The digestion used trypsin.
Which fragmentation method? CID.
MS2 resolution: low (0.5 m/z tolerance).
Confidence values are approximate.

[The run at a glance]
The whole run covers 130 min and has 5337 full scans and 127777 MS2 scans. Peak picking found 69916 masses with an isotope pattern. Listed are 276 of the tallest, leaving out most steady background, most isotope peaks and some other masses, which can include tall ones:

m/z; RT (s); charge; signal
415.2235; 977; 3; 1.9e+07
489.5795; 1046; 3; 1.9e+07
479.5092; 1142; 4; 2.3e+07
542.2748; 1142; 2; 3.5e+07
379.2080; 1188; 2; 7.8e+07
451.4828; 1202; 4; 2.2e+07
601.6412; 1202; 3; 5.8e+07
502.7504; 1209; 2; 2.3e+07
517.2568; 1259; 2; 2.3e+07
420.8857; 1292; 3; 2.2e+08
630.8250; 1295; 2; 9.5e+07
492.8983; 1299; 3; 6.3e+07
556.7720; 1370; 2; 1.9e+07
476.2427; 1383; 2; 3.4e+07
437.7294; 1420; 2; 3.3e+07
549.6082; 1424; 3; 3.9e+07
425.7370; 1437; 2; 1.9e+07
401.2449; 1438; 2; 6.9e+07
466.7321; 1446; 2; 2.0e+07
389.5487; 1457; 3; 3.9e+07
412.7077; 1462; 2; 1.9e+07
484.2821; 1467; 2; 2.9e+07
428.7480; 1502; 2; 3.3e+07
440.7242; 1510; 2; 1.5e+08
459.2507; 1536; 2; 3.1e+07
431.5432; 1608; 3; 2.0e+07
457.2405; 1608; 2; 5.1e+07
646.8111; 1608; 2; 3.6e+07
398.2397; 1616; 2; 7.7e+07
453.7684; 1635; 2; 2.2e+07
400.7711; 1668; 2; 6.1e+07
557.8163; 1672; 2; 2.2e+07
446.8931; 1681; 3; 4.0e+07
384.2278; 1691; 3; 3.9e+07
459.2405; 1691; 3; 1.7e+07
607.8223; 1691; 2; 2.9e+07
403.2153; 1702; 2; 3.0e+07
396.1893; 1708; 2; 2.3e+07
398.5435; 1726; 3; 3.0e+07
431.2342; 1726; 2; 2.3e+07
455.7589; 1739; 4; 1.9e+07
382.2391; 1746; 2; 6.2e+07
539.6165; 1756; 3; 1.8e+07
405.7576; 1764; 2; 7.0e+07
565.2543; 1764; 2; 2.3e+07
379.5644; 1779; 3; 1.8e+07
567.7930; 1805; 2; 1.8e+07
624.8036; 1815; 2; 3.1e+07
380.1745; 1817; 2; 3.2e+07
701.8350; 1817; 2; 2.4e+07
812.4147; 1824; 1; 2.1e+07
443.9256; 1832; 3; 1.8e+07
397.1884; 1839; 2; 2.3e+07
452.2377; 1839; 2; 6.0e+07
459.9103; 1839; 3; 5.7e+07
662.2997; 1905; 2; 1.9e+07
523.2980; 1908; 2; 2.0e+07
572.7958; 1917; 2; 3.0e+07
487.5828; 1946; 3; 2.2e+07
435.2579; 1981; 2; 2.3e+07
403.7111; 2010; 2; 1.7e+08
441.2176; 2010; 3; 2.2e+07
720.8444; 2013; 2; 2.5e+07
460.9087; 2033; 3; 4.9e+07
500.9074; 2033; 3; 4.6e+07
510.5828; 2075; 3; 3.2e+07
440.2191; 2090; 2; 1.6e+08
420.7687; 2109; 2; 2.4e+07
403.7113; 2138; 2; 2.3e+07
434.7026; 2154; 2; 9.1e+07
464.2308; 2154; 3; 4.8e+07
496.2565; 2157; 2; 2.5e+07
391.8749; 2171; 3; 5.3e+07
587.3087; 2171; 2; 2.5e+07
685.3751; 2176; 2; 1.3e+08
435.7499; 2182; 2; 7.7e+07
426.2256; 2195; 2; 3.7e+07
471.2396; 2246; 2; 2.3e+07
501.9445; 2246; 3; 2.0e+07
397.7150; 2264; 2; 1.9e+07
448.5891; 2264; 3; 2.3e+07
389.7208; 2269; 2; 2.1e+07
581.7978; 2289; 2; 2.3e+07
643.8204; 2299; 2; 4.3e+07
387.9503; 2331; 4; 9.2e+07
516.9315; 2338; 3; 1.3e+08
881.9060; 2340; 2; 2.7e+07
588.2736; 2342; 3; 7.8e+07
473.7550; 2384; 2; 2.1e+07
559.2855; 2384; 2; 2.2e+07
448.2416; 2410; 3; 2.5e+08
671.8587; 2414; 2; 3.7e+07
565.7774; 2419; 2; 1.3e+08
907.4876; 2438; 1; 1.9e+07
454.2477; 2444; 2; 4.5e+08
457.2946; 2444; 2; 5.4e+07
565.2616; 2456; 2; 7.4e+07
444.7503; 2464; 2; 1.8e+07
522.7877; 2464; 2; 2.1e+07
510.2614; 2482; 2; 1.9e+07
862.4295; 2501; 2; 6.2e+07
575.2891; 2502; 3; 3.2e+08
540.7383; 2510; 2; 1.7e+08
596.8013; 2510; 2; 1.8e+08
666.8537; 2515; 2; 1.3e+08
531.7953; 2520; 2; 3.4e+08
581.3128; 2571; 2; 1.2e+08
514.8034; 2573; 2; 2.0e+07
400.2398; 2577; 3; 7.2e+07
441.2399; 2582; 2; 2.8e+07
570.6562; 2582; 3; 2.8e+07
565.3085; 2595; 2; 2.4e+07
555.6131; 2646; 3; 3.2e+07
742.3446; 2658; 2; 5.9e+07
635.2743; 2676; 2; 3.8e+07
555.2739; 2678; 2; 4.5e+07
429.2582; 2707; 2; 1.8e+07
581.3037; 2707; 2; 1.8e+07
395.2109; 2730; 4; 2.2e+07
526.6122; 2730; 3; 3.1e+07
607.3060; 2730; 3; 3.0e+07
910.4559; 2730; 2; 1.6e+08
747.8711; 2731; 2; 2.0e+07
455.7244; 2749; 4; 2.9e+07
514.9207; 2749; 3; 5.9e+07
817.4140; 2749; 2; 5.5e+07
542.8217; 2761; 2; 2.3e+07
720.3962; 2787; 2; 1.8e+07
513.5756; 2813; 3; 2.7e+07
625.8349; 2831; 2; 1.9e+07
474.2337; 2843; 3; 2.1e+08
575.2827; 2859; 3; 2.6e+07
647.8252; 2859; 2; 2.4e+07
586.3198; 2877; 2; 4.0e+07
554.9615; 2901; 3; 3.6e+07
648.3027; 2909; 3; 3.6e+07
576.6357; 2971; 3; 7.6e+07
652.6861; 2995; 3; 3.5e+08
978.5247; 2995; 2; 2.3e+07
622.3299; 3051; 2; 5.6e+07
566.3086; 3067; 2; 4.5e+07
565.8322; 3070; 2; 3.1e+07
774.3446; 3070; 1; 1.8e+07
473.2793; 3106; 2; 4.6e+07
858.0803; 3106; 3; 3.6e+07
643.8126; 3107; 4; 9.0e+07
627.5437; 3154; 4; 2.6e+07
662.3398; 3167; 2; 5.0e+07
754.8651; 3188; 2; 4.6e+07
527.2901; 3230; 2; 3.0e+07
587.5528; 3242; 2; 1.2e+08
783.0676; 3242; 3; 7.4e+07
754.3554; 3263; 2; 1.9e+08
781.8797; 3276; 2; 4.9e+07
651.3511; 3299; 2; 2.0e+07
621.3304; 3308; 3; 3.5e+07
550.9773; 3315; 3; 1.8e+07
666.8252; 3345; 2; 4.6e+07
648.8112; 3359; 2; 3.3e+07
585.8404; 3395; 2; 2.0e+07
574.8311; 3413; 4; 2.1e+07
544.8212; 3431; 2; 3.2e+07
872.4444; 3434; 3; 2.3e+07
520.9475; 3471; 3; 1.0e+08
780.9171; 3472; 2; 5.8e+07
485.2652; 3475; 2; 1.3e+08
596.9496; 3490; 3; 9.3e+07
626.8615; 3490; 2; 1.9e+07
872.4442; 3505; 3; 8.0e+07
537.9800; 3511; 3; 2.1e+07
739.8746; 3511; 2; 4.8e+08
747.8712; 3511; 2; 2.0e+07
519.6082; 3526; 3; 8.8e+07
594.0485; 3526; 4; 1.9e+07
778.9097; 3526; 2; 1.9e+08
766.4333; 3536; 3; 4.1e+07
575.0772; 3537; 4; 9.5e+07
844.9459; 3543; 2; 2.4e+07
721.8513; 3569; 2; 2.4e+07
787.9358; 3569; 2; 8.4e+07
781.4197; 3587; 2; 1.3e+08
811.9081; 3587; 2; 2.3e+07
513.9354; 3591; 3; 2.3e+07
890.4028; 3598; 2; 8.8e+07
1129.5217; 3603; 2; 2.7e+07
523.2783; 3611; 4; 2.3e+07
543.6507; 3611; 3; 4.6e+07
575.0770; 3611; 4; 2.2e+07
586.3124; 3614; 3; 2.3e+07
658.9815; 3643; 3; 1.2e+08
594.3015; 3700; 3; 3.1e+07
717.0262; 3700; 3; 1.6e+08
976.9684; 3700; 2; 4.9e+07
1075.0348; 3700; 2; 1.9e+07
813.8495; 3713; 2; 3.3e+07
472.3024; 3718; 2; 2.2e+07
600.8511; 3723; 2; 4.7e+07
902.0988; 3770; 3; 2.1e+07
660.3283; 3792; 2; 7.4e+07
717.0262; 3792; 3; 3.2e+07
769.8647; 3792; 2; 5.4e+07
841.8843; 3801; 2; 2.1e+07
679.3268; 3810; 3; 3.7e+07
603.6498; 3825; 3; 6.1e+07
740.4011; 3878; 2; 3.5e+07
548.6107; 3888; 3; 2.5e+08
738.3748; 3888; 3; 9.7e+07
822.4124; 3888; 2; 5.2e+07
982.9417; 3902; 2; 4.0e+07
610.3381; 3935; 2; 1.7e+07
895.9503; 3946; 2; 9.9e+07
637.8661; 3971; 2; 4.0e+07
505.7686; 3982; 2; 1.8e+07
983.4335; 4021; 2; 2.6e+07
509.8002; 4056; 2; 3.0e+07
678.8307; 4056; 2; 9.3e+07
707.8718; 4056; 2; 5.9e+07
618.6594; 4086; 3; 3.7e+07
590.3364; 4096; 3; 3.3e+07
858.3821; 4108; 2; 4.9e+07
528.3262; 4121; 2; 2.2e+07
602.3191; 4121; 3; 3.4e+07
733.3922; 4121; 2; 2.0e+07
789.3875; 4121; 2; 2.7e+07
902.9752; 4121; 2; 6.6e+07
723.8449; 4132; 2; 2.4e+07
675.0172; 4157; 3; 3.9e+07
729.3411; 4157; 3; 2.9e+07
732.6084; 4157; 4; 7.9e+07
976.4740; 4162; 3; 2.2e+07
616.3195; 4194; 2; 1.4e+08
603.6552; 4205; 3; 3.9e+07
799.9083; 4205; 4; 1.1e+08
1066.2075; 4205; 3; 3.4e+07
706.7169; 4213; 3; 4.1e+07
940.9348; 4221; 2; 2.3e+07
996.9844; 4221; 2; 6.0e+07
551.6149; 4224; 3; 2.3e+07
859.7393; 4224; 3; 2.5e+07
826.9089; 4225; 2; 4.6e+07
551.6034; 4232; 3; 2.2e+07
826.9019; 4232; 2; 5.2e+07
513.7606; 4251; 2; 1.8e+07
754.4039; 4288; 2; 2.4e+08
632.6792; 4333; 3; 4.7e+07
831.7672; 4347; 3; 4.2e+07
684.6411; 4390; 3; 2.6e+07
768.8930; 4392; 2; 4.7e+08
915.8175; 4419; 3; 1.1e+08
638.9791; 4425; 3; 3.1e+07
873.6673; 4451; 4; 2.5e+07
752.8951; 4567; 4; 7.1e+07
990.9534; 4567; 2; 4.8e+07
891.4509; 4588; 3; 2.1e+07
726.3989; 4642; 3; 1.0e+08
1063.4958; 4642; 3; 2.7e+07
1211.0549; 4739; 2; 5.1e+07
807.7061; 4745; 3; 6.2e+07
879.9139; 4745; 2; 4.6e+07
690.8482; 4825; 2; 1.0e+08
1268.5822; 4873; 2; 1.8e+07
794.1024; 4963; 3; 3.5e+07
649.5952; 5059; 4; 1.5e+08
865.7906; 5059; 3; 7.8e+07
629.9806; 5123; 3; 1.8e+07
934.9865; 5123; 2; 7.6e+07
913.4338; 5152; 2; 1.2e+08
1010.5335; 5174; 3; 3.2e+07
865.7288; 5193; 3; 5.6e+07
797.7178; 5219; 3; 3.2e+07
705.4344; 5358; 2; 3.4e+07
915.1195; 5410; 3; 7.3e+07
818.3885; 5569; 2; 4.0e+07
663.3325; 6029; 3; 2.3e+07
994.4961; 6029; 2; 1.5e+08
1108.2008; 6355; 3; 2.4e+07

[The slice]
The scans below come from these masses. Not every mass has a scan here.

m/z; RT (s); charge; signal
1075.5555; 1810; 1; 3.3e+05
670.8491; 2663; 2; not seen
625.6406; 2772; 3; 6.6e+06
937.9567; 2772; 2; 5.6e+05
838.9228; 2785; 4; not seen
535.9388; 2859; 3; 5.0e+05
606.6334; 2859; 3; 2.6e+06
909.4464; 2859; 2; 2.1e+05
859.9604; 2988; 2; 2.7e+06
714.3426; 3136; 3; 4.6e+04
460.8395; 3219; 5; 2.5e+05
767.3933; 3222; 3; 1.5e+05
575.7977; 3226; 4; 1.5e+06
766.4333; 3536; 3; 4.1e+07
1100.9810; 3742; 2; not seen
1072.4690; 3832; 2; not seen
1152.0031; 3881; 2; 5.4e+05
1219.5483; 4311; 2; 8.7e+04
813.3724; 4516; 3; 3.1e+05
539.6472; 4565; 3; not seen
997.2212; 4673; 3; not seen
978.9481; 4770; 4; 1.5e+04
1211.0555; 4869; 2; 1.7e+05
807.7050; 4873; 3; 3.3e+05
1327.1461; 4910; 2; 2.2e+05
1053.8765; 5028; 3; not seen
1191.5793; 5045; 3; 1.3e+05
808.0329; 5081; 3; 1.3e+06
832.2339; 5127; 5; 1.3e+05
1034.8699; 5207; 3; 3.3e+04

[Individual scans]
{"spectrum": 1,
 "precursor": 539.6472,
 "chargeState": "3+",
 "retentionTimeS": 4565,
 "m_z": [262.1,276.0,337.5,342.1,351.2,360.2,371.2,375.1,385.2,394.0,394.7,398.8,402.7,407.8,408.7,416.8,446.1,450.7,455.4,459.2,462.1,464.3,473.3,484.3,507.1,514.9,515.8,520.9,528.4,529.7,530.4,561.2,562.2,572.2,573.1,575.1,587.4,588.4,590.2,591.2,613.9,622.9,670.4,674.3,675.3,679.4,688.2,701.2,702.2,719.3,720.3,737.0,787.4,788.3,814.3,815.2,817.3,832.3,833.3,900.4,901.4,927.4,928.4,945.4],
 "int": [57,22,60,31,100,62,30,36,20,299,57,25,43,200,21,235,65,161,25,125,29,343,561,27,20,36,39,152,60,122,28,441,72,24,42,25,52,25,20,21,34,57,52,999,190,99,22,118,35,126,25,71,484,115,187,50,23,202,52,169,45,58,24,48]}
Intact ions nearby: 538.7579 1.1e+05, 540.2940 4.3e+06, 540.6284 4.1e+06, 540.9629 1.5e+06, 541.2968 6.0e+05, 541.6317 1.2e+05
Peak labels: nothing assigned
Suggested sequence: no peptide assigned

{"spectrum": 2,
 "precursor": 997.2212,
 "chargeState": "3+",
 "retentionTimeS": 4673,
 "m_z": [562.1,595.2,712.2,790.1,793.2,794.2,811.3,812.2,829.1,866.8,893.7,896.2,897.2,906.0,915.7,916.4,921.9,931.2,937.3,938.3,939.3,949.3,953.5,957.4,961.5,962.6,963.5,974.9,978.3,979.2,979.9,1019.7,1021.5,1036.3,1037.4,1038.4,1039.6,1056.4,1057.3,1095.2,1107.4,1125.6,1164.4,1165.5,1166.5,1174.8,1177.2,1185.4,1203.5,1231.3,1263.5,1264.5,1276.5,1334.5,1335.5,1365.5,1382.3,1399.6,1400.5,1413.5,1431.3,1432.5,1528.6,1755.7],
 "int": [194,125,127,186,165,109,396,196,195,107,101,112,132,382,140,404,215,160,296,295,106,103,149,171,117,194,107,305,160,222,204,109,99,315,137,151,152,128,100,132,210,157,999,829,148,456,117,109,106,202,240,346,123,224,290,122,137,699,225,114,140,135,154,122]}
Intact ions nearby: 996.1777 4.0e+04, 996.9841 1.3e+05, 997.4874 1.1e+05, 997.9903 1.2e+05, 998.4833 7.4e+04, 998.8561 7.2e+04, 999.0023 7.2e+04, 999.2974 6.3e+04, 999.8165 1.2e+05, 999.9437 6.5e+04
Peak labels: nothing assigned
Suggested sequence: no peptide assigned

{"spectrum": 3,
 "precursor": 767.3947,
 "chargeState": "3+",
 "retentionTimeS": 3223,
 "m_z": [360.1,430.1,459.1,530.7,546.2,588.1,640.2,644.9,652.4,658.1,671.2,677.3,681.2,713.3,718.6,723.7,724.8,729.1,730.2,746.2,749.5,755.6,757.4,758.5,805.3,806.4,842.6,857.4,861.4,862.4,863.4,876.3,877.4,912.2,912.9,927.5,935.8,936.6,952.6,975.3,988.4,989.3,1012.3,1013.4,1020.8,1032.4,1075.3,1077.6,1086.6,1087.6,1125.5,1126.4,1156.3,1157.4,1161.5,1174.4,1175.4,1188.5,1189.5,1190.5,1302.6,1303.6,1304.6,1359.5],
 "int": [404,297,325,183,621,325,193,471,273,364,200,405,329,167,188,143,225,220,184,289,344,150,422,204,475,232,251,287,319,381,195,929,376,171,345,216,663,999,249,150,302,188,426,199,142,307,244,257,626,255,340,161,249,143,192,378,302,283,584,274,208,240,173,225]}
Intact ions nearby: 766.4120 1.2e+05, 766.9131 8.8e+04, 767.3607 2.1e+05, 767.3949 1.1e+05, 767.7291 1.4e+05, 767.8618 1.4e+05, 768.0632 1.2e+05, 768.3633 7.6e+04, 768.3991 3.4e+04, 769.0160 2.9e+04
Peak labels:
b4	430.1
b9(2+)	530.7
b10(2+)	588.1
b11(2+)	644.9
b18(3+)	681.2
y6-NH3	713.3
y19(3+)	724.8
b13(2+)	729.1
b15(2+)	842.6
y16(2+)	935.8
b17(2+)	952.6
y9	1012.3
y9+i	1013.4
b18(2+)	1020.8
b19(2+) or y19-H2O(2+)	1077.6
y19(2+)	1086.6
y10	1125.5
y10+i	1126.4
Suggested sequence: KGEDPFRTEDLPANLGYHLK
Match confidence: 0.99

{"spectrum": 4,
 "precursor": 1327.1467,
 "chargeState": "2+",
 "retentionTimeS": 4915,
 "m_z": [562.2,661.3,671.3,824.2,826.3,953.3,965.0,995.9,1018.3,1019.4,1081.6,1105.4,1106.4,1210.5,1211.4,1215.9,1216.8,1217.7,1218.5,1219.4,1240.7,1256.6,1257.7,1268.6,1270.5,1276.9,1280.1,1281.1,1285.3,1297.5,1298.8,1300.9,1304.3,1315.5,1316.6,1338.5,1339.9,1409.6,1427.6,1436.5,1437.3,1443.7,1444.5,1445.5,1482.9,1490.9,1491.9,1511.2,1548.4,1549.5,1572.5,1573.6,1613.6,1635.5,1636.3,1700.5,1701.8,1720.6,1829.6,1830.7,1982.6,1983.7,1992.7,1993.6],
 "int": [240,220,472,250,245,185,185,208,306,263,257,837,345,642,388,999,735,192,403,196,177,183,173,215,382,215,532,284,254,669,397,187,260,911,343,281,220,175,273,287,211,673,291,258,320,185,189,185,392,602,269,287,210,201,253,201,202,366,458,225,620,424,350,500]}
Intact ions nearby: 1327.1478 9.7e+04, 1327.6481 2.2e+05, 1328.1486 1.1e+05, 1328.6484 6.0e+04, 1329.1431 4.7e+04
Peak labels:
b4	562.2
b5	661.3
y6	671.3
b6	824.2
b7	953.3
y9	1018.3
b8	1081.6
y10	1105.4
y10+i	1106.4
b9	1210.5
b9+i	1211.4
y11	1218.5
y11+i	1219.4
y12	1315.5
y12+i	1316.6
b10	1338.5
y13	1443.7
y13+i	1444.5
b12	1548.4
y14	1572.5
y14+i	1573.6
b13	1635.5
b13+i	1636.3
y15	1700.5
b14-H2O	1720.6
y16	1829.6
y16+i	1830.7
b16	1982.6
b16+i	1983.7
y17	1992.7
y17+i	1993.6
Suggested sequence: YVWLVYEQEQPLSCDEPILSNK
Match confidence: 0.99

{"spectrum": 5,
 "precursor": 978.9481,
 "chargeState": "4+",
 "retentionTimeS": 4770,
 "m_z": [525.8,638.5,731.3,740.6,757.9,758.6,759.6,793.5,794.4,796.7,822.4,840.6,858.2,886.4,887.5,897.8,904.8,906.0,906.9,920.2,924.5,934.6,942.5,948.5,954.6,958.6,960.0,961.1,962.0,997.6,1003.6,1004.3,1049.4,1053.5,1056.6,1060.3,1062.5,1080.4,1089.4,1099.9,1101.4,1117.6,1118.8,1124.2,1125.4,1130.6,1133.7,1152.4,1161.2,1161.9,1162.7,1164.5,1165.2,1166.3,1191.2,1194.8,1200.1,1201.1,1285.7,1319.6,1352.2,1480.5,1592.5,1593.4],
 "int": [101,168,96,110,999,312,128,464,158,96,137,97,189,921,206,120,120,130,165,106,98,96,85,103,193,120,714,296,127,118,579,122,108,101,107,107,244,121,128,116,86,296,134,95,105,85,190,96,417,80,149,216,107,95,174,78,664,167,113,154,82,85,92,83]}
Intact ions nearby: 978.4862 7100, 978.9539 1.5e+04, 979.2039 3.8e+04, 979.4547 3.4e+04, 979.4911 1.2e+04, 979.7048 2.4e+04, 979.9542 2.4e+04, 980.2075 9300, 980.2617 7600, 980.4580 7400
Peak labels:
y9(2+)	525.8
y11(2+)	638.5
b14(2+)	740.6
y14(2+)	757.9
y15(2+)	793.5
b16(2+)	840.6
y16(2+)	858.2
y17(2+)	886.4
b17(2+)	897.8
b18(2+)	954.6
y18(2+)	960.0
y19(2+)	1003.6
y30(3+)	1049.4
y20(2+)	1060.3
b20-H2O(2+)	1062.5
b21(2+)	1099.9
y21(2+)	1117.6
y22(2+)	1161.2
b22(2+)	1164.5
b23-H2O(2+)	1191.2
b23(2+)	1200.1
b26(2+)	1319.6
Suggested sequence: DASSYLMMEHVSGALSDLSFGEAPAAPQPSMSSEERK
Match confidence: 0.90

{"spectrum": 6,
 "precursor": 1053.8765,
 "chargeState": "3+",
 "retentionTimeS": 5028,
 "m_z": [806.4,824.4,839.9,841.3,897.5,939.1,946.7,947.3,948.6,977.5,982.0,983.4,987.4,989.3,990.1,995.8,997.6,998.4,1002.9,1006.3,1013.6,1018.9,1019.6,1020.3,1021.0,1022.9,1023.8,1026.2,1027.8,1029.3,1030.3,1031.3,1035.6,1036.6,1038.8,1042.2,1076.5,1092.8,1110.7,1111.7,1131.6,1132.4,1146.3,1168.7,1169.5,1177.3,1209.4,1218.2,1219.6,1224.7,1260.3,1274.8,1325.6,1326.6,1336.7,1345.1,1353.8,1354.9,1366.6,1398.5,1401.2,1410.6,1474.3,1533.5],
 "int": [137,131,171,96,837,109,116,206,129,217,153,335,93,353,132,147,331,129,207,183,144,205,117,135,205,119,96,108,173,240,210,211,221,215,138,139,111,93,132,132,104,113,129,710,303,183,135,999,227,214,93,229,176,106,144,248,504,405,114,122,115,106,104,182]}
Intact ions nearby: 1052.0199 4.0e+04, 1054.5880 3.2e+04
Peak labels:
b8	824.4
y16(2+)	839.9
y17(2+)	897.5
y28(3+)	983.4
y19(2+)	997.6
b20(2+)	1018.9
b10-H2O	1035.6
b22(2+)	1110.7
y22(2+)	1168.7
y23(2+)	1218.2
y11-H2O or b24(2+)	1219.6
y24(2+)	1274.8
y26(2+)	1353.8
y28(2+)	1474.3
Suggested sequence: VIQLGTLVDNLTVDPATGDILAGC[Carbamidomethyl]HPNPMK
Match confidence: 0.90

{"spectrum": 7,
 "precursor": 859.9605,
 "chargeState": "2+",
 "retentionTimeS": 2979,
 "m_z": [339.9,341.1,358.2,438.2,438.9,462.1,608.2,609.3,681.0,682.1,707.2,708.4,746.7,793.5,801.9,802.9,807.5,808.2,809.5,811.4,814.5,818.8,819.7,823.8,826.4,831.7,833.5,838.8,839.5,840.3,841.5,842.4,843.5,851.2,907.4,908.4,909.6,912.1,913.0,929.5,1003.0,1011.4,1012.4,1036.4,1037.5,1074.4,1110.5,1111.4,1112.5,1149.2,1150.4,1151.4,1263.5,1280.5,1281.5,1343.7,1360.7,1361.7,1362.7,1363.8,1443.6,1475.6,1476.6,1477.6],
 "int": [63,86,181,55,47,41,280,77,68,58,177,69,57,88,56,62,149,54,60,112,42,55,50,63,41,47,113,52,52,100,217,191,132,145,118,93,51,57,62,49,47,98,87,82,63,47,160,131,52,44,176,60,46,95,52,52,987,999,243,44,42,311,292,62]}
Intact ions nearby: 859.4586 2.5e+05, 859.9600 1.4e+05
Peak labels:
b3-H2O	339.9
b3-NH3	341.1
b3	358.2
y5	608.2
y5+i	609.3
y12(2+)	681.0
y6	707.2
y6+i	708.4
b7	811.4
y8	907.4
b9	1011.4
y9	1036.4
y9+i	1037.5
b10	1110.5
b10+i	1111.4
y10	1150.4
y10+i	1151.4
b12	1280.5
b12+i	1281.5
y12-NH3	1343.7
y12	1360.7
y12+i	1361.7
b13	1443.6
y13	1475.6
y13+i	1476.6
Suggested sequence: NKDPLNETVVGLYQK isolated at M+1
Match confidence: 0.90

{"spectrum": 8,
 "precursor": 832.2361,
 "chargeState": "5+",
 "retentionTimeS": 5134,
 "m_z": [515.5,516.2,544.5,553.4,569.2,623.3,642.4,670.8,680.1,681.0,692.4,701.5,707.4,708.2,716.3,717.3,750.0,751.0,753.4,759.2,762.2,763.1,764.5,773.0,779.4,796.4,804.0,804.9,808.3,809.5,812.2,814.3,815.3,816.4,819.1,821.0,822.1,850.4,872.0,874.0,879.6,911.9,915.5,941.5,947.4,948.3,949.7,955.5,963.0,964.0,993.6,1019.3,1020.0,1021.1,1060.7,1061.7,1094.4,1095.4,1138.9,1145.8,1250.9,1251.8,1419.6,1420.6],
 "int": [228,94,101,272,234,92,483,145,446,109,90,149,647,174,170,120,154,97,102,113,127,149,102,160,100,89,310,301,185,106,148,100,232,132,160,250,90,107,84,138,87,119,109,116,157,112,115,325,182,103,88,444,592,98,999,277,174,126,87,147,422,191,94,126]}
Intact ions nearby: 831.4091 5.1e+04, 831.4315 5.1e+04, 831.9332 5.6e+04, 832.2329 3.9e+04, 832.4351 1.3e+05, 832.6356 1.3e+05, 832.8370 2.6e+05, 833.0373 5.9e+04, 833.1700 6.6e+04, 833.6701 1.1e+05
Peak labels:
b4-NH3	516.2
b18(3+)	680.1
y18(3+)	707.4
b13(2+)	773.0
y13(2+)	819.1
y16(2+)	955.5
b17(2+)	963.0
b18(2+)	1020.0
y18(2+)	1060.7
y20(2+)	1145.8
y22(2+)	1250.9
Suggested sequence: RYRGEEEPFHSVGLPIGLPLSSVIPYTHFDVQFLEK
Match confidence: 0.90

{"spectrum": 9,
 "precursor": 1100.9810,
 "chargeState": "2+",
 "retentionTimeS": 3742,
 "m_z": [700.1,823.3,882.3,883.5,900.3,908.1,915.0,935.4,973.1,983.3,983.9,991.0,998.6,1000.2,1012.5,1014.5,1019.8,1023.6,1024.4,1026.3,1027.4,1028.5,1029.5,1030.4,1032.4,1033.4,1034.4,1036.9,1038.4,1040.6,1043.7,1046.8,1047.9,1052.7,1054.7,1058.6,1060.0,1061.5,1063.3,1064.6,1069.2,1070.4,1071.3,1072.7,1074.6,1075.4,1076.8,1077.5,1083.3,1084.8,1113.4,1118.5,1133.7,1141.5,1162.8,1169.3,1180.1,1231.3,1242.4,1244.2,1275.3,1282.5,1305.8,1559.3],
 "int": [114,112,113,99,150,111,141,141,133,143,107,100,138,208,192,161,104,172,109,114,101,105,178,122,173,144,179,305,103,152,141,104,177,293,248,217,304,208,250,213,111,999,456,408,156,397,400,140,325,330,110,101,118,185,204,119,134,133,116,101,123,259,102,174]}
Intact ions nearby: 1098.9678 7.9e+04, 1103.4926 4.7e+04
Peak labels:
y7	823.3
y16(2+)	935.4
y8	983.3
b9	1032.4
b9+i	1033.4
y9	1070.4
y9+i	1071.3
b10-H2O	1113.4
y10	1169.3
y11	1282.5
Suggested sequence: MTVNESEQLVSC[Carbamidomethyl]SMDDTVR
Match confidence: 0.90

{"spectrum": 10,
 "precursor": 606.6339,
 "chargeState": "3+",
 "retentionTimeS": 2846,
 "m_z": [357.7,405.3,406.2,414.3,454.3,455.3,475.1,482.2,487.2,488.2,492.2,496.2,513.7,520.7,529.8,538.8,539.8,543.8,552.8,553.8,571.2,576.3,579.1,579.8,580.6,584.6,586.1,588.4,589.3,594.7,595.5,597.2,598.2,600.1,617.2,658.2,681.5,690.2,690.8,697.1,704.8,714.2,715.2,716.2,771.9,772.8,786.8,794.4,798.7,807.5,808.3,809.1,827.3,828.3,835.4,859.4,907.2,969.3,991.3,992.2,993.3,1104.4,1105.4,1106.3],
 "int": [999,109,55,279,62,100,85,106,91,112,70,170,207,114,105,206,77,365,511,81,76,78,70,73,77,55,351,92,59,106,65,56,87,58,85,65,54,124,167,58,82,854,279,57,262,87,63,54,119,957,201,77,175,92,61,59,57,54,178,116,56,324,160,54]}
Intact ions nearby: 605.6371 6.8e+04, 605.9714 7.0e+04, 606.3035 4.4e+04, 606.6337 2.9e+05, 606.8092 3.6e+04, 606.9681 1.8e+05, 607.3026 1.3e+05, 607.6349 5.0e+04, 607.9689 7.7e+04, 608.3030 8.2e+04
Peak labels:
y6(2+)	357.7
y7(2+)	414.3
b9-H2O(2+)	487.2
y4	488.2
b9(2+)	496.2
y14(3+)	538.8
b10-H2O(2+)	543.8
b10(2+)	552.8
y5	617.2
y12(2+)	690.8
y6	714.2
y6+i	715.2
y13(2+)	771.9
y14(2+)	807.5
y7	827.3
y7+i	828.3
b9	991.3
b9+i	992.2
b10	1104.4
b10+i	1105.4
Suggested sequence: TCAYTNHTVLPEALER
Match confidence: 0.99

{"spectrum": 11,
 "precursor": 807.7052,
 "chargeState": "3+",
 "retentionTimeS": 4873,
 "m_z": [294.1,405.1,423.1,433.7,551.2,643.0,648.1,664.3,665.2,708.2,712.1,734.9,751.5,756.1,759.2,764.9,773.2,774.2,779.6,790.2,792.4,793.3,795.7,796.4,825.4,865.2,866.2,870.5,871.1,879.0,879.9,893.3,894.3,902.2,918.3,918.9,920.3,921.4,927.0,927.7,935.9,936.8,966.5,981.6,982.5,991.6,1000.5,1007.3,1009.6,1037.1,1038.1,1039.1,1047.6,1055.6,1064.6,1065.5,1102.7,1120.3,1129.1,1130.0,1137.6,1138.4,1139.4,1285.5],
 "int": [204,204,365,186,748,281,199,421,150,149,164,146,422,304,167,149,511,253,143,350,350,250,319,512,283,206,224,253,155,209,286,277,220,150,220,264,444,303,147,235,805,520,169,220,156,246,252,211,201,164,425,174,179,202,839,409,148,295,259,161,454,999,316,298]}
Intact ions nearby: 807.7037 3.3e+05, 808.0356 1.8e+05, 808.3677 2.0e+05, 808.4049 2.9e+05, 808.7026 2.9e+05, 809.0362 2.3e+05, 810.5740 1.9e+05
Peak labels:
y2	294.1
y3-H2O	405.1
y3	423.1
y4	551.2
y5	664.3
y5+i	665.2
y11(2+)	708.2
y12(2+)	751.5
b15(2+)	764.9
b9	773.2
b9+i	774.2
y6	792.4
b17-H2O(2+)	870.5
y7	893.3
b10	920.3
b10+i	921.4
b18-H2O(2+)	927.0
b18(2+)	935.9
b11	1007.3
y17-H2O(2+)	1009.6
b20-H2O(2+)	1055.6
b20(2+)	1064.6
b12-H2O	1120.3
b21-H2O(2+)	1129.1
b12	1138.4
b12+i	1139.4
b13	1285.5
Suggested sequence: AGAEGSSNVFSMFDQTQIQEFK
Match confidence: 0.99

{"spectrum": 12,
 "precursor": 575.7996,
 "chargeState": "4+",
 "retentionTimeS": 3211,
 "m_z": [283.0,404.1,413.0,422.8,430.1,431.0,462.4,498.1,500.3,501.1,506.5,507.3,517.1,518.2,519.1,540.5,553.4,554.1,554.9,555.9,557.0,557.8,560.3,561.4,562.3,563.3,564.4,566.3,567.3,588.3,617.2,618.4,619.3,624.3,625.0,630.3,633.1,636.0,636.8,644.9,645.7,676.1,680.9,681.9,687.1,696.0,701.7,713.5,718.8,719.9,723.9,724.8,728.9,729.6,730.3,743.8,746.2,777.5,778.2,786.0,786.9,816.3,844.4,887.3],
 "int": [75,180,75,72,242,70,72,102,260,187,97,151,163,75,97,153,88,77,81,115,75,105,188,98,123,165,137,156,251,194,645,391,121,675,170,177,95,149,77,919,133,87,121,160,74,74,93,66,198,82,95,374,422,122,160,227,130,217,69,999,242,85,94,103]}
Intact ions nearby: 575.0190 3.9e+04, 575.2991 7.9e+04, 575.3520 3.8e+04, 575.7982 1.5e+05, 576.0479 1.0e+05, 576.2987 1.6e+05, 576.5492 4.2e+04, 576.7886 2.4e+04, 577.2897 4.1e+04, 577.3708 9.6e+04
The same neutral mass as scan 3, at another charge and at about the same time. Shared peaks include scan 3's b4, b10(2+), b11(2+), b13(2+) and y19(3+).
Peak labels:
b4-NH3	413.0
y7(2+)	422.8
b4	430.1
b4+i	431.0
y4	560.3
y10(2+)	563.3
b10(2+)	588.3
y5	617.2
y16(3+)	624.3
b11(2+)	644.9
y6-NH3	713.5
y19(3+)	724.8
b13(2+)	728.9
y6	730.3
b14(2+)	786.0
y7	844.4
y15(2+)	887.3
Suggested sequence: KGEDPFRTEDLPANLGYHLK
Match confidence: 0.99

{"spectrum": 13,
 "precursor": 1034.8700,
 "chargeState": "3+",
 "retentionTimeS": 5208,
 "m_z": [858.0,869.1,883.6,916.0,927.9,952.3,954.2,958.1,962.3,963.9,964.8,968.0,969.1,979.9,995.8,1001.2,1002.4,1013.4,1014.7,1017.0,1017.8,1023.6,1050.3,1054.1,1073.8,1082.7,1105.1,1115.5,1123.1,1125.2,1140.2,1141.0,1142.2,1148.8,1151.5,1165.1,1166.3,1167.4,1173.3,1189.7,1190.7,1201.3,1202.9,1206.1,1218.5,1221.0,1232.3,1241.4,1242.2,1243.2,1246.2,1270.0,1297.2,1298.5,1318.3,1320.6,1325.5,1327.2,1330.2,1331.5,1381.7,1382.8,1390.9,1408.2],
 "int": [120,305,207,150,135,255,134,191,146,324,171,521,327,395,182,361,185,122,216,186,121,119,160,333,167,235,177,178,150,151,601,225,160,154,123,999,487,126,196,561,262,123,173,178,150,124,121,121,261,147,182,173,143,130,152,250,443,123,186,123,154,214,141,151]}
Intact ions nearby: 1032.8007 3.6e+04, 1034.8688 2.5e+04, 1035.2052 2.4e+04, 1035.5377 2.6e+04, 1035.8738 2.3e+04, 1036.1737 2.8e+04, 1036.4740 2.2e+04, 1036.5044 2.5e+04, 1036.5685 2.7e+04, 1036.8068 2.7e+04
Relative to scan 6, the neutral mass is about 57.02 Da lighter. Moved by the same mass, divided by the ion's charge: scan 6's y17(2+) to 869.1, y22(2+) to 1140.2, y23(2+) to 1189.7, y26(2+) to 1325.5.
Peak labels:
y17(2+)	869.1
y8	883.6
b19(2+)	962.3
y21(2+)	1082.7
y22(2+)	1140.2
b11-H2O	1148.8
y23(2+)	1189.7
y26(2+)	1325.5
Suggested sequence: VIQLGTLVDNLTVDPATGDILAGCHPNPMK
Match confidence: 0.90

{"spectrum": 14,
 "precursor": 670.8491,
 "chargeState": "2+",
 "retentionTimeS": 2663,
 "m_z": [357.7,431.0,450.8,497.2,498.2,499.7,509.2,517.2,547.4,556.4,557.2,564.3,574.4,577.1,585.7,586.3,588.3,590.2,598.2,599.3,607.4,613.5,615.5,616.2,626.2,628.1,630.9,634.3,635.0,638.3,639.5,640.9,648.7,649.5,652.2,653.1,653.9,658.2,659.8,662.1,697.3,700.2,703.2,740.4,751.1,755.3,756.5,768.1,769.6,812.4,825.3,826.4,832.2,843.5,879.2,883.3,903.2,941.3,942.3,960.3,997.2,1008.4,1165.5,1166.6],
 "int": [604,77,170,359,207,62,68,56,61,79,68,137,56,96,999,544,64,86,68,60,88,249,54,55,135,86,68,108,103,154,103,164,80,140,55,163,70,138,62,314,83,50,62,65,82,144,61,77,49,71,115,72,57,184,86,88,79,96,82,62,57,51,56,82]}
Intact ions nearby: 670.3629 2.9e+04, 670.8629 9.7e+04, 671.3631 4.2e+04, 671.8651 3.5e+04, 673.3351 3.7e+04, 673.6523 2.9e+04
Peak labels:
b4	509.2
y5	590.2
y10(2+)	615.5
b5	638.3
prec-H2O(2+)	662.1
b8	1008.4
b10	1166.6
Suggested sequence: [Gln->pyro-Glu]-QRIQELEQSAR
Match confidence: 0.90

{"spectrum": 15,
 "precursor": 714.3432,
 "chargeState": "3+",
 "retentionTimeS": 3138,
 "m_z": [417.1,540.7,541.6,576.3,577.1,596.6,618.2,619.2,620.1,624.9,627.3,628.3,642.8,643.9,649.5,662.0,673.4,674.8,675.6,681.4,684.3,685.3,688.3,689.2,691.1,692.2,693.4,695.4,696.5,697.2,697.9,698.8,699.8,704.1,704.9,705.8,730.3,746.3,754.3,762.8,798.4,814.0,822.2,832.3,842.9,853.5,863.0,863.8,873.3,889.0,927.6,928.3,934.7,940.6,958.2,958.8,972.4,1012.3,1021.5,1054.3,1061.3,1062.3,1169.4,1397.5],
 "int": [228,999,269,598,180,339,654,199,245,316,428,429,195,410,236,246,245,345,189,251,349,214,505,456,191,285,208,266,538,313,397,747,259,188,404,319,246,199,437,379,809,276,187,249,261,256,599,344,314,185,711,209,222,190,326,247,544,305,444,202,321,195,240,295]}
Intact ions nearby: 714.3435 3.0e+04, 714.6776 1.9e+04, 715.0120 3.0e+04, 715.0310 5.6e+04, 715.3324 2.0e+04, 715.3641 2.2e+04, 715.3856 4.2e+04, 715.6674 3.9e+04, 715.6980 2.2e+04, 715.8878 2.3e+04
Peak labels:
b4	417.1
y9(2+)	540.7
y10(2+)	576.3
y5	620.1
b12-H2O(2+)	627.3
y18(3+)	681.4
y12(2+)	698.8
b13(2+)	704.9
y13(2+)	762.8
y14(2+)	798.4
y15(2+)	863.0
y16(2+)	927.6
y18(2+)	1021.5
b10	1061.3
b10+i	1062.3
Suggested sequence: VGMEEAQNMAPLHITESQR
Match confidence: 0.99

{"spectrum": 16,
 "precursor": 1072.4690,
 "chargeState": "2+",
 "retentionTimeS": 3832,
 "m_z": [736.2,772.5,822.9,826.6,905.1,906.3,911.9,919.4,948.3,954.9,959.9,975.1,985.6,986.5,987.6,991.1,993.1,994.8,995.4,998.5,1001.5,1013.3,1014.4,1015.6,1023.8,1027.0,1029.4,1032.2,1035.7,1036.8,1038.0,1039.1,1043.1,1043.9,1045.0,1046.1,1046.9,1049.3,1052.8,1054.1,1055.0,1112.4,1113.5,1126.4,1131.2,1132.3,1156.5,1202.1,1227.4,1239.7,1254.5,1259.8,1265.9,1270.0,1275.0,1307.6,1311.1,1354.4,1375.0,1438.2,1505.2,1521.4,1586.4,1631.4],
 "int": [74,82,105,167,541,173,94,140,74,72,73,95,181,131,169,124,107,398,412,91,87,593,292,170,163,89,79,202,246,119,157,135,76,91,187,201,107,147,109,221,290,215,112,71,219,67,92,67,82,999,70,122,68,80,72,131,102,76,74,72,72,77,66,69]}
Against scan 9, this peptide measures about 57.02 Da lighter. Shared peaks include scan 9's b9. Moved by the same mass: scan 9's y9 to 1013.3, y10 to 1112.4.
Peak labels:
y6	736.2
b8	919.4
y9	1013.3
b9	1032.2
y10	1112.4
b10	1131.2
b10+i	1132.3
b14-H2O	1521.4
Suggested sequence: MTVNESEQLVSCSMDDTVR
Match confidence: 0.75
Not ruled out: something unlisted (prob. 0.25)

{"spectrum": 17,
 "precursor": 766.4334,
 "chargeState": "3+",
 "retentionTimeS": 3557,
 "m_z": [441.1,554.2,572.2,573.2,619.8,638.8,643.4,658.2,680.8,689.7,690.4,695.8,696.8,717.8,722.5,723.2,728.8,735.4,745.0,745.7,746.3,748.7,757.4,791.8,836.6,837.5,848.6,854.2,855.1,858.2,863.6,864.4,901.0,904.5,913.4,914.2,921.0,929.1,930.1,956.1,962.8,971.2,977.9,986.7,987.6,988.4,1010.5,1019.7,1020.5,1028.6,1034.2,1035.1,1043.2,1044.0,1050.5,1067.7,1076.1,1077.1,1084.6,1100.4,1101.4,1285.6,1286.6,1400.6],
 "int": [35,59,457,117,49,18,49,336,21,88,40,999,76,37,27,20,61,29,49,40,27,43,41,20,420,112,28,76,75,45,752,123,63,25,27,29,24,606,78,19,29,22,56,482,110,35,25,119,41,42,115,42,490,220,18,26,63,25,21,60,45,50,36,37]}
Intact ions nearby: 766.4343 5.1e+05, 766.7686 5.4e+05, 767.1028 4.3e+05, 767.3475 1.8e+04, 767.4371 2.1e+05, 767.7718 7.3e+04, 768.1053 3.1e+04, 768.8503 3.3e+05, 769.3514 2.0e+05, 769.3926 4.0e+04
Peak labels:
b4	441.1
y5-H2O	554.2
y5	572.2
y5+i	573.2
y17(3+)	658.2
y11(2+)	680.8
y18-H2O(3+)	689.7
y18(3+)	695.8
y14(2+) or b8	836.6
b15(2+)	863.6
y16(2+)	929.1
y17(2+)	986.7
b18(2+)	1019.7
y18-H2O(2+)	1034.2
y18(2+)	1043.2
b10	1050.5
b19(2+)	1076.1
y9	1100.4
y9+i	1101.4
Suggested sequence: LVIN[Deamidated]GKPITIFQERDPTNIK
Match confidence: 0.80
Not ruled out: LVINGKPITIFQ[Deamidated]ERDPTNIK (prob. 0.15)

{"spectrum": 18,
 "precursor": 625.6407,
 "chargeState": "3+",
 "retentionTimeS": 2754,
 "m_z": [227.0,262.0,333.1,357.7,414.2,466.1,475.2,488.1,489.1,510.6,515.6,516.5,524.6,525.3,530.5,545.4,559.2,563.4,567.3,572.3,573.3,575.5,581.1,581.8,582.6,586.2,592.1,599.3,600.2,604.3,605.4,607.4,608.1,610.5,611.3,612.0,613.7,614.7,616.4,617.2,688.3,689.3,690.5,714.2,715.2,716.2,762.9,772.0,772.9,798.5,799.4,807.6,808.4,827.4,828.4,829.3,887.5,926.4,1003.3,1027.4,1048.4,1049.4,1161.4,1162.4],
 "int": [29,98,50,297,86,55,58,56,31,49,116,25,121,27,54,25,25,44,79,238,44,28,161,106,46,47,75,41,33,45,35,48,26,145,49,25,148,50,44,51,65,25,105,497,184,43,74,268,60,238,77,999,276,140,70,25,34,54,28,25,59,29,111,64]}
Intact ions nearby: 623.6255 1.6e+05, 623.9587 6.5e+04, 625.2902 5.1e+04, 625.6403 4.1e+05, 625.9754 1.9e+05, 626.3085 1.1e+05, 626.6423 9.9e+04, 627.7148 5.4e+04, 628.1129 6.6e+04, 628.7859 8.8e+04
Compared with scan 10, this peptide measures about 57.02 Da heavier. Shared peaks include scan 10's y5, y6, y6(2+), y7, y7(2+), y12(2+), y13(2+) and y14(2+). Moved by the same mass, divided by the ion's charge: that scan's b9 to 1048.4, b9(2+) to 524.6, b10 to 1161.4, b10(2+) to 581.1.
Peak labels:
b2	262.0
b3	333.1
y6(2+)	357.7
y7(2+)	414.2
b8(2+)	475.2
y4	488.1
b9-H2O(2+)	515.6
b9(2+)	524.6
b10-H2O(2+)	572.3
b10(2+)	581.1
y5-H2O	599.3
y5	617.2
y12(2+)	690.5
y6	714.2
y6+i	715.2
y13(2+)	772.0
y14-H2O(2+)	798.5
y14(2+)	807.6
y7	827.4
y7+i	828.4
y15(2+)	887.5
y8	926.4
y9	1027.4
b9	1048.4
b9+i	1049.4
b10	1161.4
b10+i	1162.4
Suggested sequence: TC[Carbamidomethyl]AYTNHTVLPEALER
Match confidence: 0.99

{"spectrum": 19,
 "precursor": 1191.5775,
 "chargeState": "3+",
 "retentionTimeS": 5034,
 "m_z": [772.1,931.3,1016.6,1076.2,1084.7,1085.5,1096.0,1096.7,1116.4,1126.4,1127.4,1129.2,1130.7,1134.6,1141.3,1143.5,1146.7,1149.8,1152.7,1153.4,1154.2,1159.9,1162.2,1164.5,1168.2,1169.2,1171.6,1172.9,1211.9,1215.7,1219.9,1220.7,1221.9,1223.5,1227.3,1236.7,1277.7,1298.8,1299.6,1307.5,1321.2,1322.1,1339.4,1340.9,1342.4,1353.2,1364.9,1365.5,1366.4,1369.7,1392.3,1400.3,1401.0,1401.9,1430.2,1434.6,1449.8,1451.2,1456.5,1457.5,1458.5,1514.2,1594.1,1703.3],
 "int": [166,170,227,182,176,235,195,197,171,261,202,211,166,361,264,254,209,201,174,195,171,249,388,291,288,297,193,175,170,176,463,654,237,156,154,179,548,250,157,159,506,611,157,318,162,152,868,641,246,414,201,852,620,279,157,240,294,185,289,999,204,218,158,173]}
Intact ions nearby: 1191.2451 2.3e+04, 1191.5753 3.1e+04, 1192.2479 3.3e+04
Peak labels:
b9	931.3
y9	1126.4
y9+i	1127.4
y31(3+)	1162.2
y20(2+)	1171.6
y21(2+)	1219.9
b23(2+)	1223.5
y22(2+)	1277.7
y23(2+)	1321.2
y24(2+)	1364.9
y25(2+)	1400.3
Suggested sequence: SEVAC[Carbamidomethyl]LLASSDPLAQISEDKPYAELWMGTHPR isolated at M+1
Match confidence: 0.60
Not ruled out: something unlisted (prob. 0.40)

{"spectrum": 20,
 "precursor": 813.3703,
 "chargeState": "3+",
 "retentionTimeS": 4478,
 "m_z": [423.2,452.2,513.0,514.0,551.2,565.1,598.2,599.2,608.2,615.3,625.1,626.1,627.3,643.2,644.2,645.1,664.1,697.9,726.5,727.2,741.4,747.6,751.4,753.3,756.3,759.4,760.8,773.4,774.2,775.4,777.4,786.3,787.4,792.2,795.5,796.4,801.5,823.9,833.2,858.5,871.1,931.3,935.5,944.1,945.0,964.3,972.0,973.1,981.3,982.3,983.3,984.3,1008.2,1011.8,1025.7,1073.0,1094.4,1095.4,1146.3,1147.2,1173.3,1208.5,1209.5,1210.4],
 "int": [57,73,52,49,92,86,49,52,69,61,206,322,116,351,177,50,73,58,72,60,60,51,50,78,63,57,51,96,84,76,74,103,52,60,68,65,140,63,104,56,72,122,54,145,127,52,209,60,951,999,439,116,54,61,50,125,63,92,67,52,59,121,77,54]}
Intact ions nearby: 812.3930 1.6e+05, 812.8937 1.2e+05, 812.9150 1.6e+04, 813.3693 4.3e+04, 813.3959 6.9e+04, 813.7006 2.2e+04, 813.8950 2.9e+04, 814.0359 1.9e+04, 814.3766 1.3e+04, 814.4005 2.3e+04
Peak labels:
y3	423.2
y4	551.2
b13-H2O(2+)	643.2
b9-H2O	756.3
y12(2+)	759.4
b15(2+)	773.4
y13(2+)	833.2
b20(2+)	1073.0
Suggested sequence: AGAEGSSN[Deamidated]VFSM[Oxidation]FDQTQIQEFK
Match confidence: 0.40
Not ruled out: AGAEGSSNVFSM[Oxidation]FDQTQIQEFK isolated at M+1 (prob. 0.25); AGAEGSSNVFSM[Oxidation]FDQ[Deamidated]TQIQEFK (prob. 0.10); something unlisted (prob. 0.25)

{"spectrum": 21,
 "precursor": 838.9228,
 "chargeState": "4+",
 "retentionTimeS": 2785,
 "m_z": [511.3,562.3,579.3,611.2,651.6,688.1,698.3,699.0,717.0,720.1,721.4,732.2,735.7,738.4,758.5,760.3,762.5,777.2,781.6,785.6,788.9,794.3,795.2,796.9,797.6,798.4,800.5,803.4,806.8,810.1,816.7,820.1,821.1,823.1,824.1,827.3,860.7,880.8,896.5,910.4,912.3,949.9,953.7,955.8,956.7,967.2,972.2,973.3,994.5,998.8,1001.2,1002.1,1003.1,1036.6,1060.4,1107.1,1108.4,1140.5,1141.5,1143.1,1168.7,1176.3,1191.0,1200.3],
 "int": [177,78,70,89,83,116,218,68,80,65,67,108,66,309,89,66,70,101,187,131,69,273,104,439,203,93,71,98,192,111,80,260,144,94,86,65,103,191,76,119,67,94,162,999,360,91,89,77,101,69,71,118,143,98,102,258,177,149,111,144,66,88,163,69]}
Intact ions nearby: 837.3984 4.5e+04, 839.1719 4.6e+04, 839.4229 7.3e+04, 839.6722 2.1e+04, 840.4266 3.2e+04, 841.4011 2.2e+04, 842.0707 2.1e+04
Peak labels:
y5	611.2
y6	698.3
y19(3+)	738.4
y14(2+)	796.9
b14(2+)	816.7
b15(2+) or y23(3+)	880.8
y8	910.4
y25(3+)	955.8
b8	972.2
y17(2+) or b26(3+)	994.5
y19(2+)	1107.1
b10	1140.5
b10+i	1141.5
y21(2+)	1191.0
Suggested sequence: TEEKPEEEPAPEEHKPQSLQELVSHTVVR
Match confidence: 0.99

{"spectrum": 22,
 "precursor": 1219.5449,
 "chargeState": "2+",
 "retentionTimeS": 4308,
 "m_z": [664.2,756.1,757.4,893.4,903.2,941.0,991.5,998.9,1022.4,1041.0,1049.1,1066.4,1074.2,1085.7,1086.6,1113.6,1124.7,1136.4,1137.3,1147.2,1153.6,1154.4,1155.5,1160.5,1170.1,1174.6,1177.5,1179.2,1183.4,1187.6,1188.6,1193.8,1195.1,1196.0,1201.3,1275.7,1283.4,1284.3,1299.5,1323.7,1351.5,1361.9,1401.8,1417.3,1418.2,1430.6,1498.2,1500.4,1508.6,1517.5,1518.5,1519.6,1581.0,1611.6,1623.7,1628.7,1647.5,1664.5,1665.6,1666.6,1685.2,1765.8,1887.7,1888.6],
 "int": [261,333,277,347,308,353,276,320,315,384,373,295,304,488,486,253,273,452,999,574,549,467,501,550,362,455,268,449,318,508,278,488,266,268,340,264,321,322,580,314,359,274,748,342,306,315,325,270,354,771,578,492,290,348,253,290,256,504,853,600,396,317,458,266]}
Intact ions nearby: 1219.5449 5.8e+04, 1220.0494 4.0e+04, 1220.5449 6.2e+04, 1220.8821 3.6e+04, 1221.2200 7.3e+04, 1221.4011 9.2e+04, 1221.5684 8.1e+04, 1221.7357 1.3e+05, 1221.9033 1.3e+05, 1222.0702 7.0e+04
Peak labels:
y5	664.2
b9-H2O	756.1
y7	893.4
b10-H2O	903.2
y9	1136.4
b12-H2O	1137.3
y20(2+)	1155.5
y10	1283.4
b13-H2O	1284.3
b14	1417.3
b14+i	1418.2
y11	1430.6
y12-NH3	1500.4
y12	1517.5
y12+i	1518.5
y13-NH3	1647.5
y13	1664.5
b18	1887.7
b18+i	1888.6
Suggested sequence: AGAEGSSN[Deamidated]VFSM[Oxidation]FDQTQIQEFK
Match confidence: 0.70
Not ruled out: something unlisted (prob. 0.30)

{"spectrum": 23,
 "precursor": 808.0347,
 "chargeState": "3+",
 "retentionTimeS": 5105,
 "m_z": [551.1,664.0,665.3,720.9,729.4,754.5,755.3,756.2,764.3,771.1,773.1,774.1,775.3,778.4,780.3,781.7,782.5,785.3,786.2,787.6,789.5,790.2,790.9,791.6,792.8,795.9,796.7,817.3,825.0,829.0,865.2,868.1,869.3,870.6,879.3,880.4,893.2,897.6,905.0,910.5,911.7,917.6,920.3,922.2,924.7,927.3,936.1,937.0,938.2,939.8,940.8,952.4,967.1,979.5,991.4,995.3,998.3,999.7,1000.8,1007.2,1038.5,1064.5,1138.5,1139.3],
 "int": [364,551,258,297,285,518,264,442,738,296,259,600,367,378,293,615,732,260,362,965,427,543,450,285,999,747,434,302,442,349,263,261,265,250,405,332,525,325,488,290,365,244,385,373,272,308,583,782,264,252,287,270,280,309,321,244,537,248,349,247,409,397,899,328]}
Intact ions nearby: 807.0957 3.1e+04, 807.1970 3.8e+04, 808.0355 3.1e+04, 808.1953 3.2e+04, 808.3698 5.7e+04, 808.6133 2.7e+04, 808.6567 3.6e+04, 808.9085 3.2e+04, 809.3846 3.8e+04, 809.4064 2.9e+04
Peak labels:
y4	551.1
b9	773.1
y13(2+)	825.0
b17(2+)	879.3
b10	920.3
b18(2+)	936.1
b11	1007.2
b20(2+)	1064.5
Suggested sequence: AGAEGSSNVFSMFDQTQIQEFK isolated at M+1
Match confidence: 0.30
Not ruled out: something unlisted (prob. 0.70)

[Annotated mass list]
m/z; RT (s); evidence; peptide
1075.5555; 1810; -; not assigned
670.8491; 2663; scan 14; [Gln->pyro-Glu]-QRIQELEQSAR
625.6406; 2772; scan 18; TC[Carbamidomethyl]AYTNHTVLPEALER
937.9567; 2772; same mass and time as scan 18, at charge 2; TC[Carbamidomethyl]AYTNHTVLPEALER
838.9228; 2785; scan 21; TEEKPEEEPAPEEHKPQSLQELVSHTVVR
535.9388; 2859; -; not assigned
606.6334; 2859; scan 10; TCAYTNHTVLPEALER
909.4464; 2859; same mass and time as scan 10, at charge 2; TCAYTNHTVLPEALER
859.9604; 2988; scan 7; NKDPLNETVVGLYQK isolated at M+1
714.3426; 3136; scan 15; VGMEEAQNMAPLHITESQR
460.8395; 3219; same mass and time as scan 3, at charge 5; KGEDPFRTEDLPANLGYHLK
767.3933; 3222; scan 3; KGEDPFRTEDLPANLGYHLK
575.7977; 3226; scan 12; KGEDPFRTEDLPANLGYHLK
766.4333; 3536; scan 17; LVIN[Deamidated]GKPITIFQERDPTNIK (site uncertain)
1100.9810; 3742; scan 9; MTVNESEQLVSC[Carbamidomethyl]SMDDTVR
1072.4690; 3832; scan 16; MTVNESEQLVSCSMDDTVR (uncertain)
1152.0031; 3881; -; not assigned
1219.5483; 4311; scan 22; AGAEGSSN[Deamidated]VFSM[Oxidation]FDQTQIQEFK (uncertain)
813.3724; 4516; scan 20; AGAEGSSN[Deamidated]VFSM[Oxidation]FDQTQIQEFK (only a guess)
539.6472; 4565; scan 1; not assigned
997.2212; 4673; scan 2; not assigned
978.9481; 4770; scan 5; DASSYLMMEHVSGALSDLSFGEAPAAPQPSMSSEERK
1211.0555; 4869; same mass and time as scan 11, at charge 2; AGAEGSSNVFSMFDQTQIQEFK
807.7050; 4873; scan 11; AGAEGSSNVFSMFDQTQIQEFK
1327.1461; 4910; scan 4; YVWLVYEQEQPLSCDEPILSNK
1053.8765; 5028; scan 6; VIQLGTLVDNLTVDPATGDILAGC[Carbamidomethyl]HPNPMK
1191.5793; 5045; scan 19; SEVAC[Carbamidomethyl]LLASSDPLAQISEDKPYAELWMGTHPR isolated at M+1 (uncertain)
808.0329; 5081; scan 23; AGAEGSSNVFSMFDQTQIQEFK isolated at M+1 (only a guess)
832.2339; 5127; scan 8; RYRGEEEPFHSVGLPIGLPLSSVIPYTHFDVQFLEK
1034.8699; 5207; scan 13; VIQLGTLVDNLTVDPATGDILAGCHPNPMK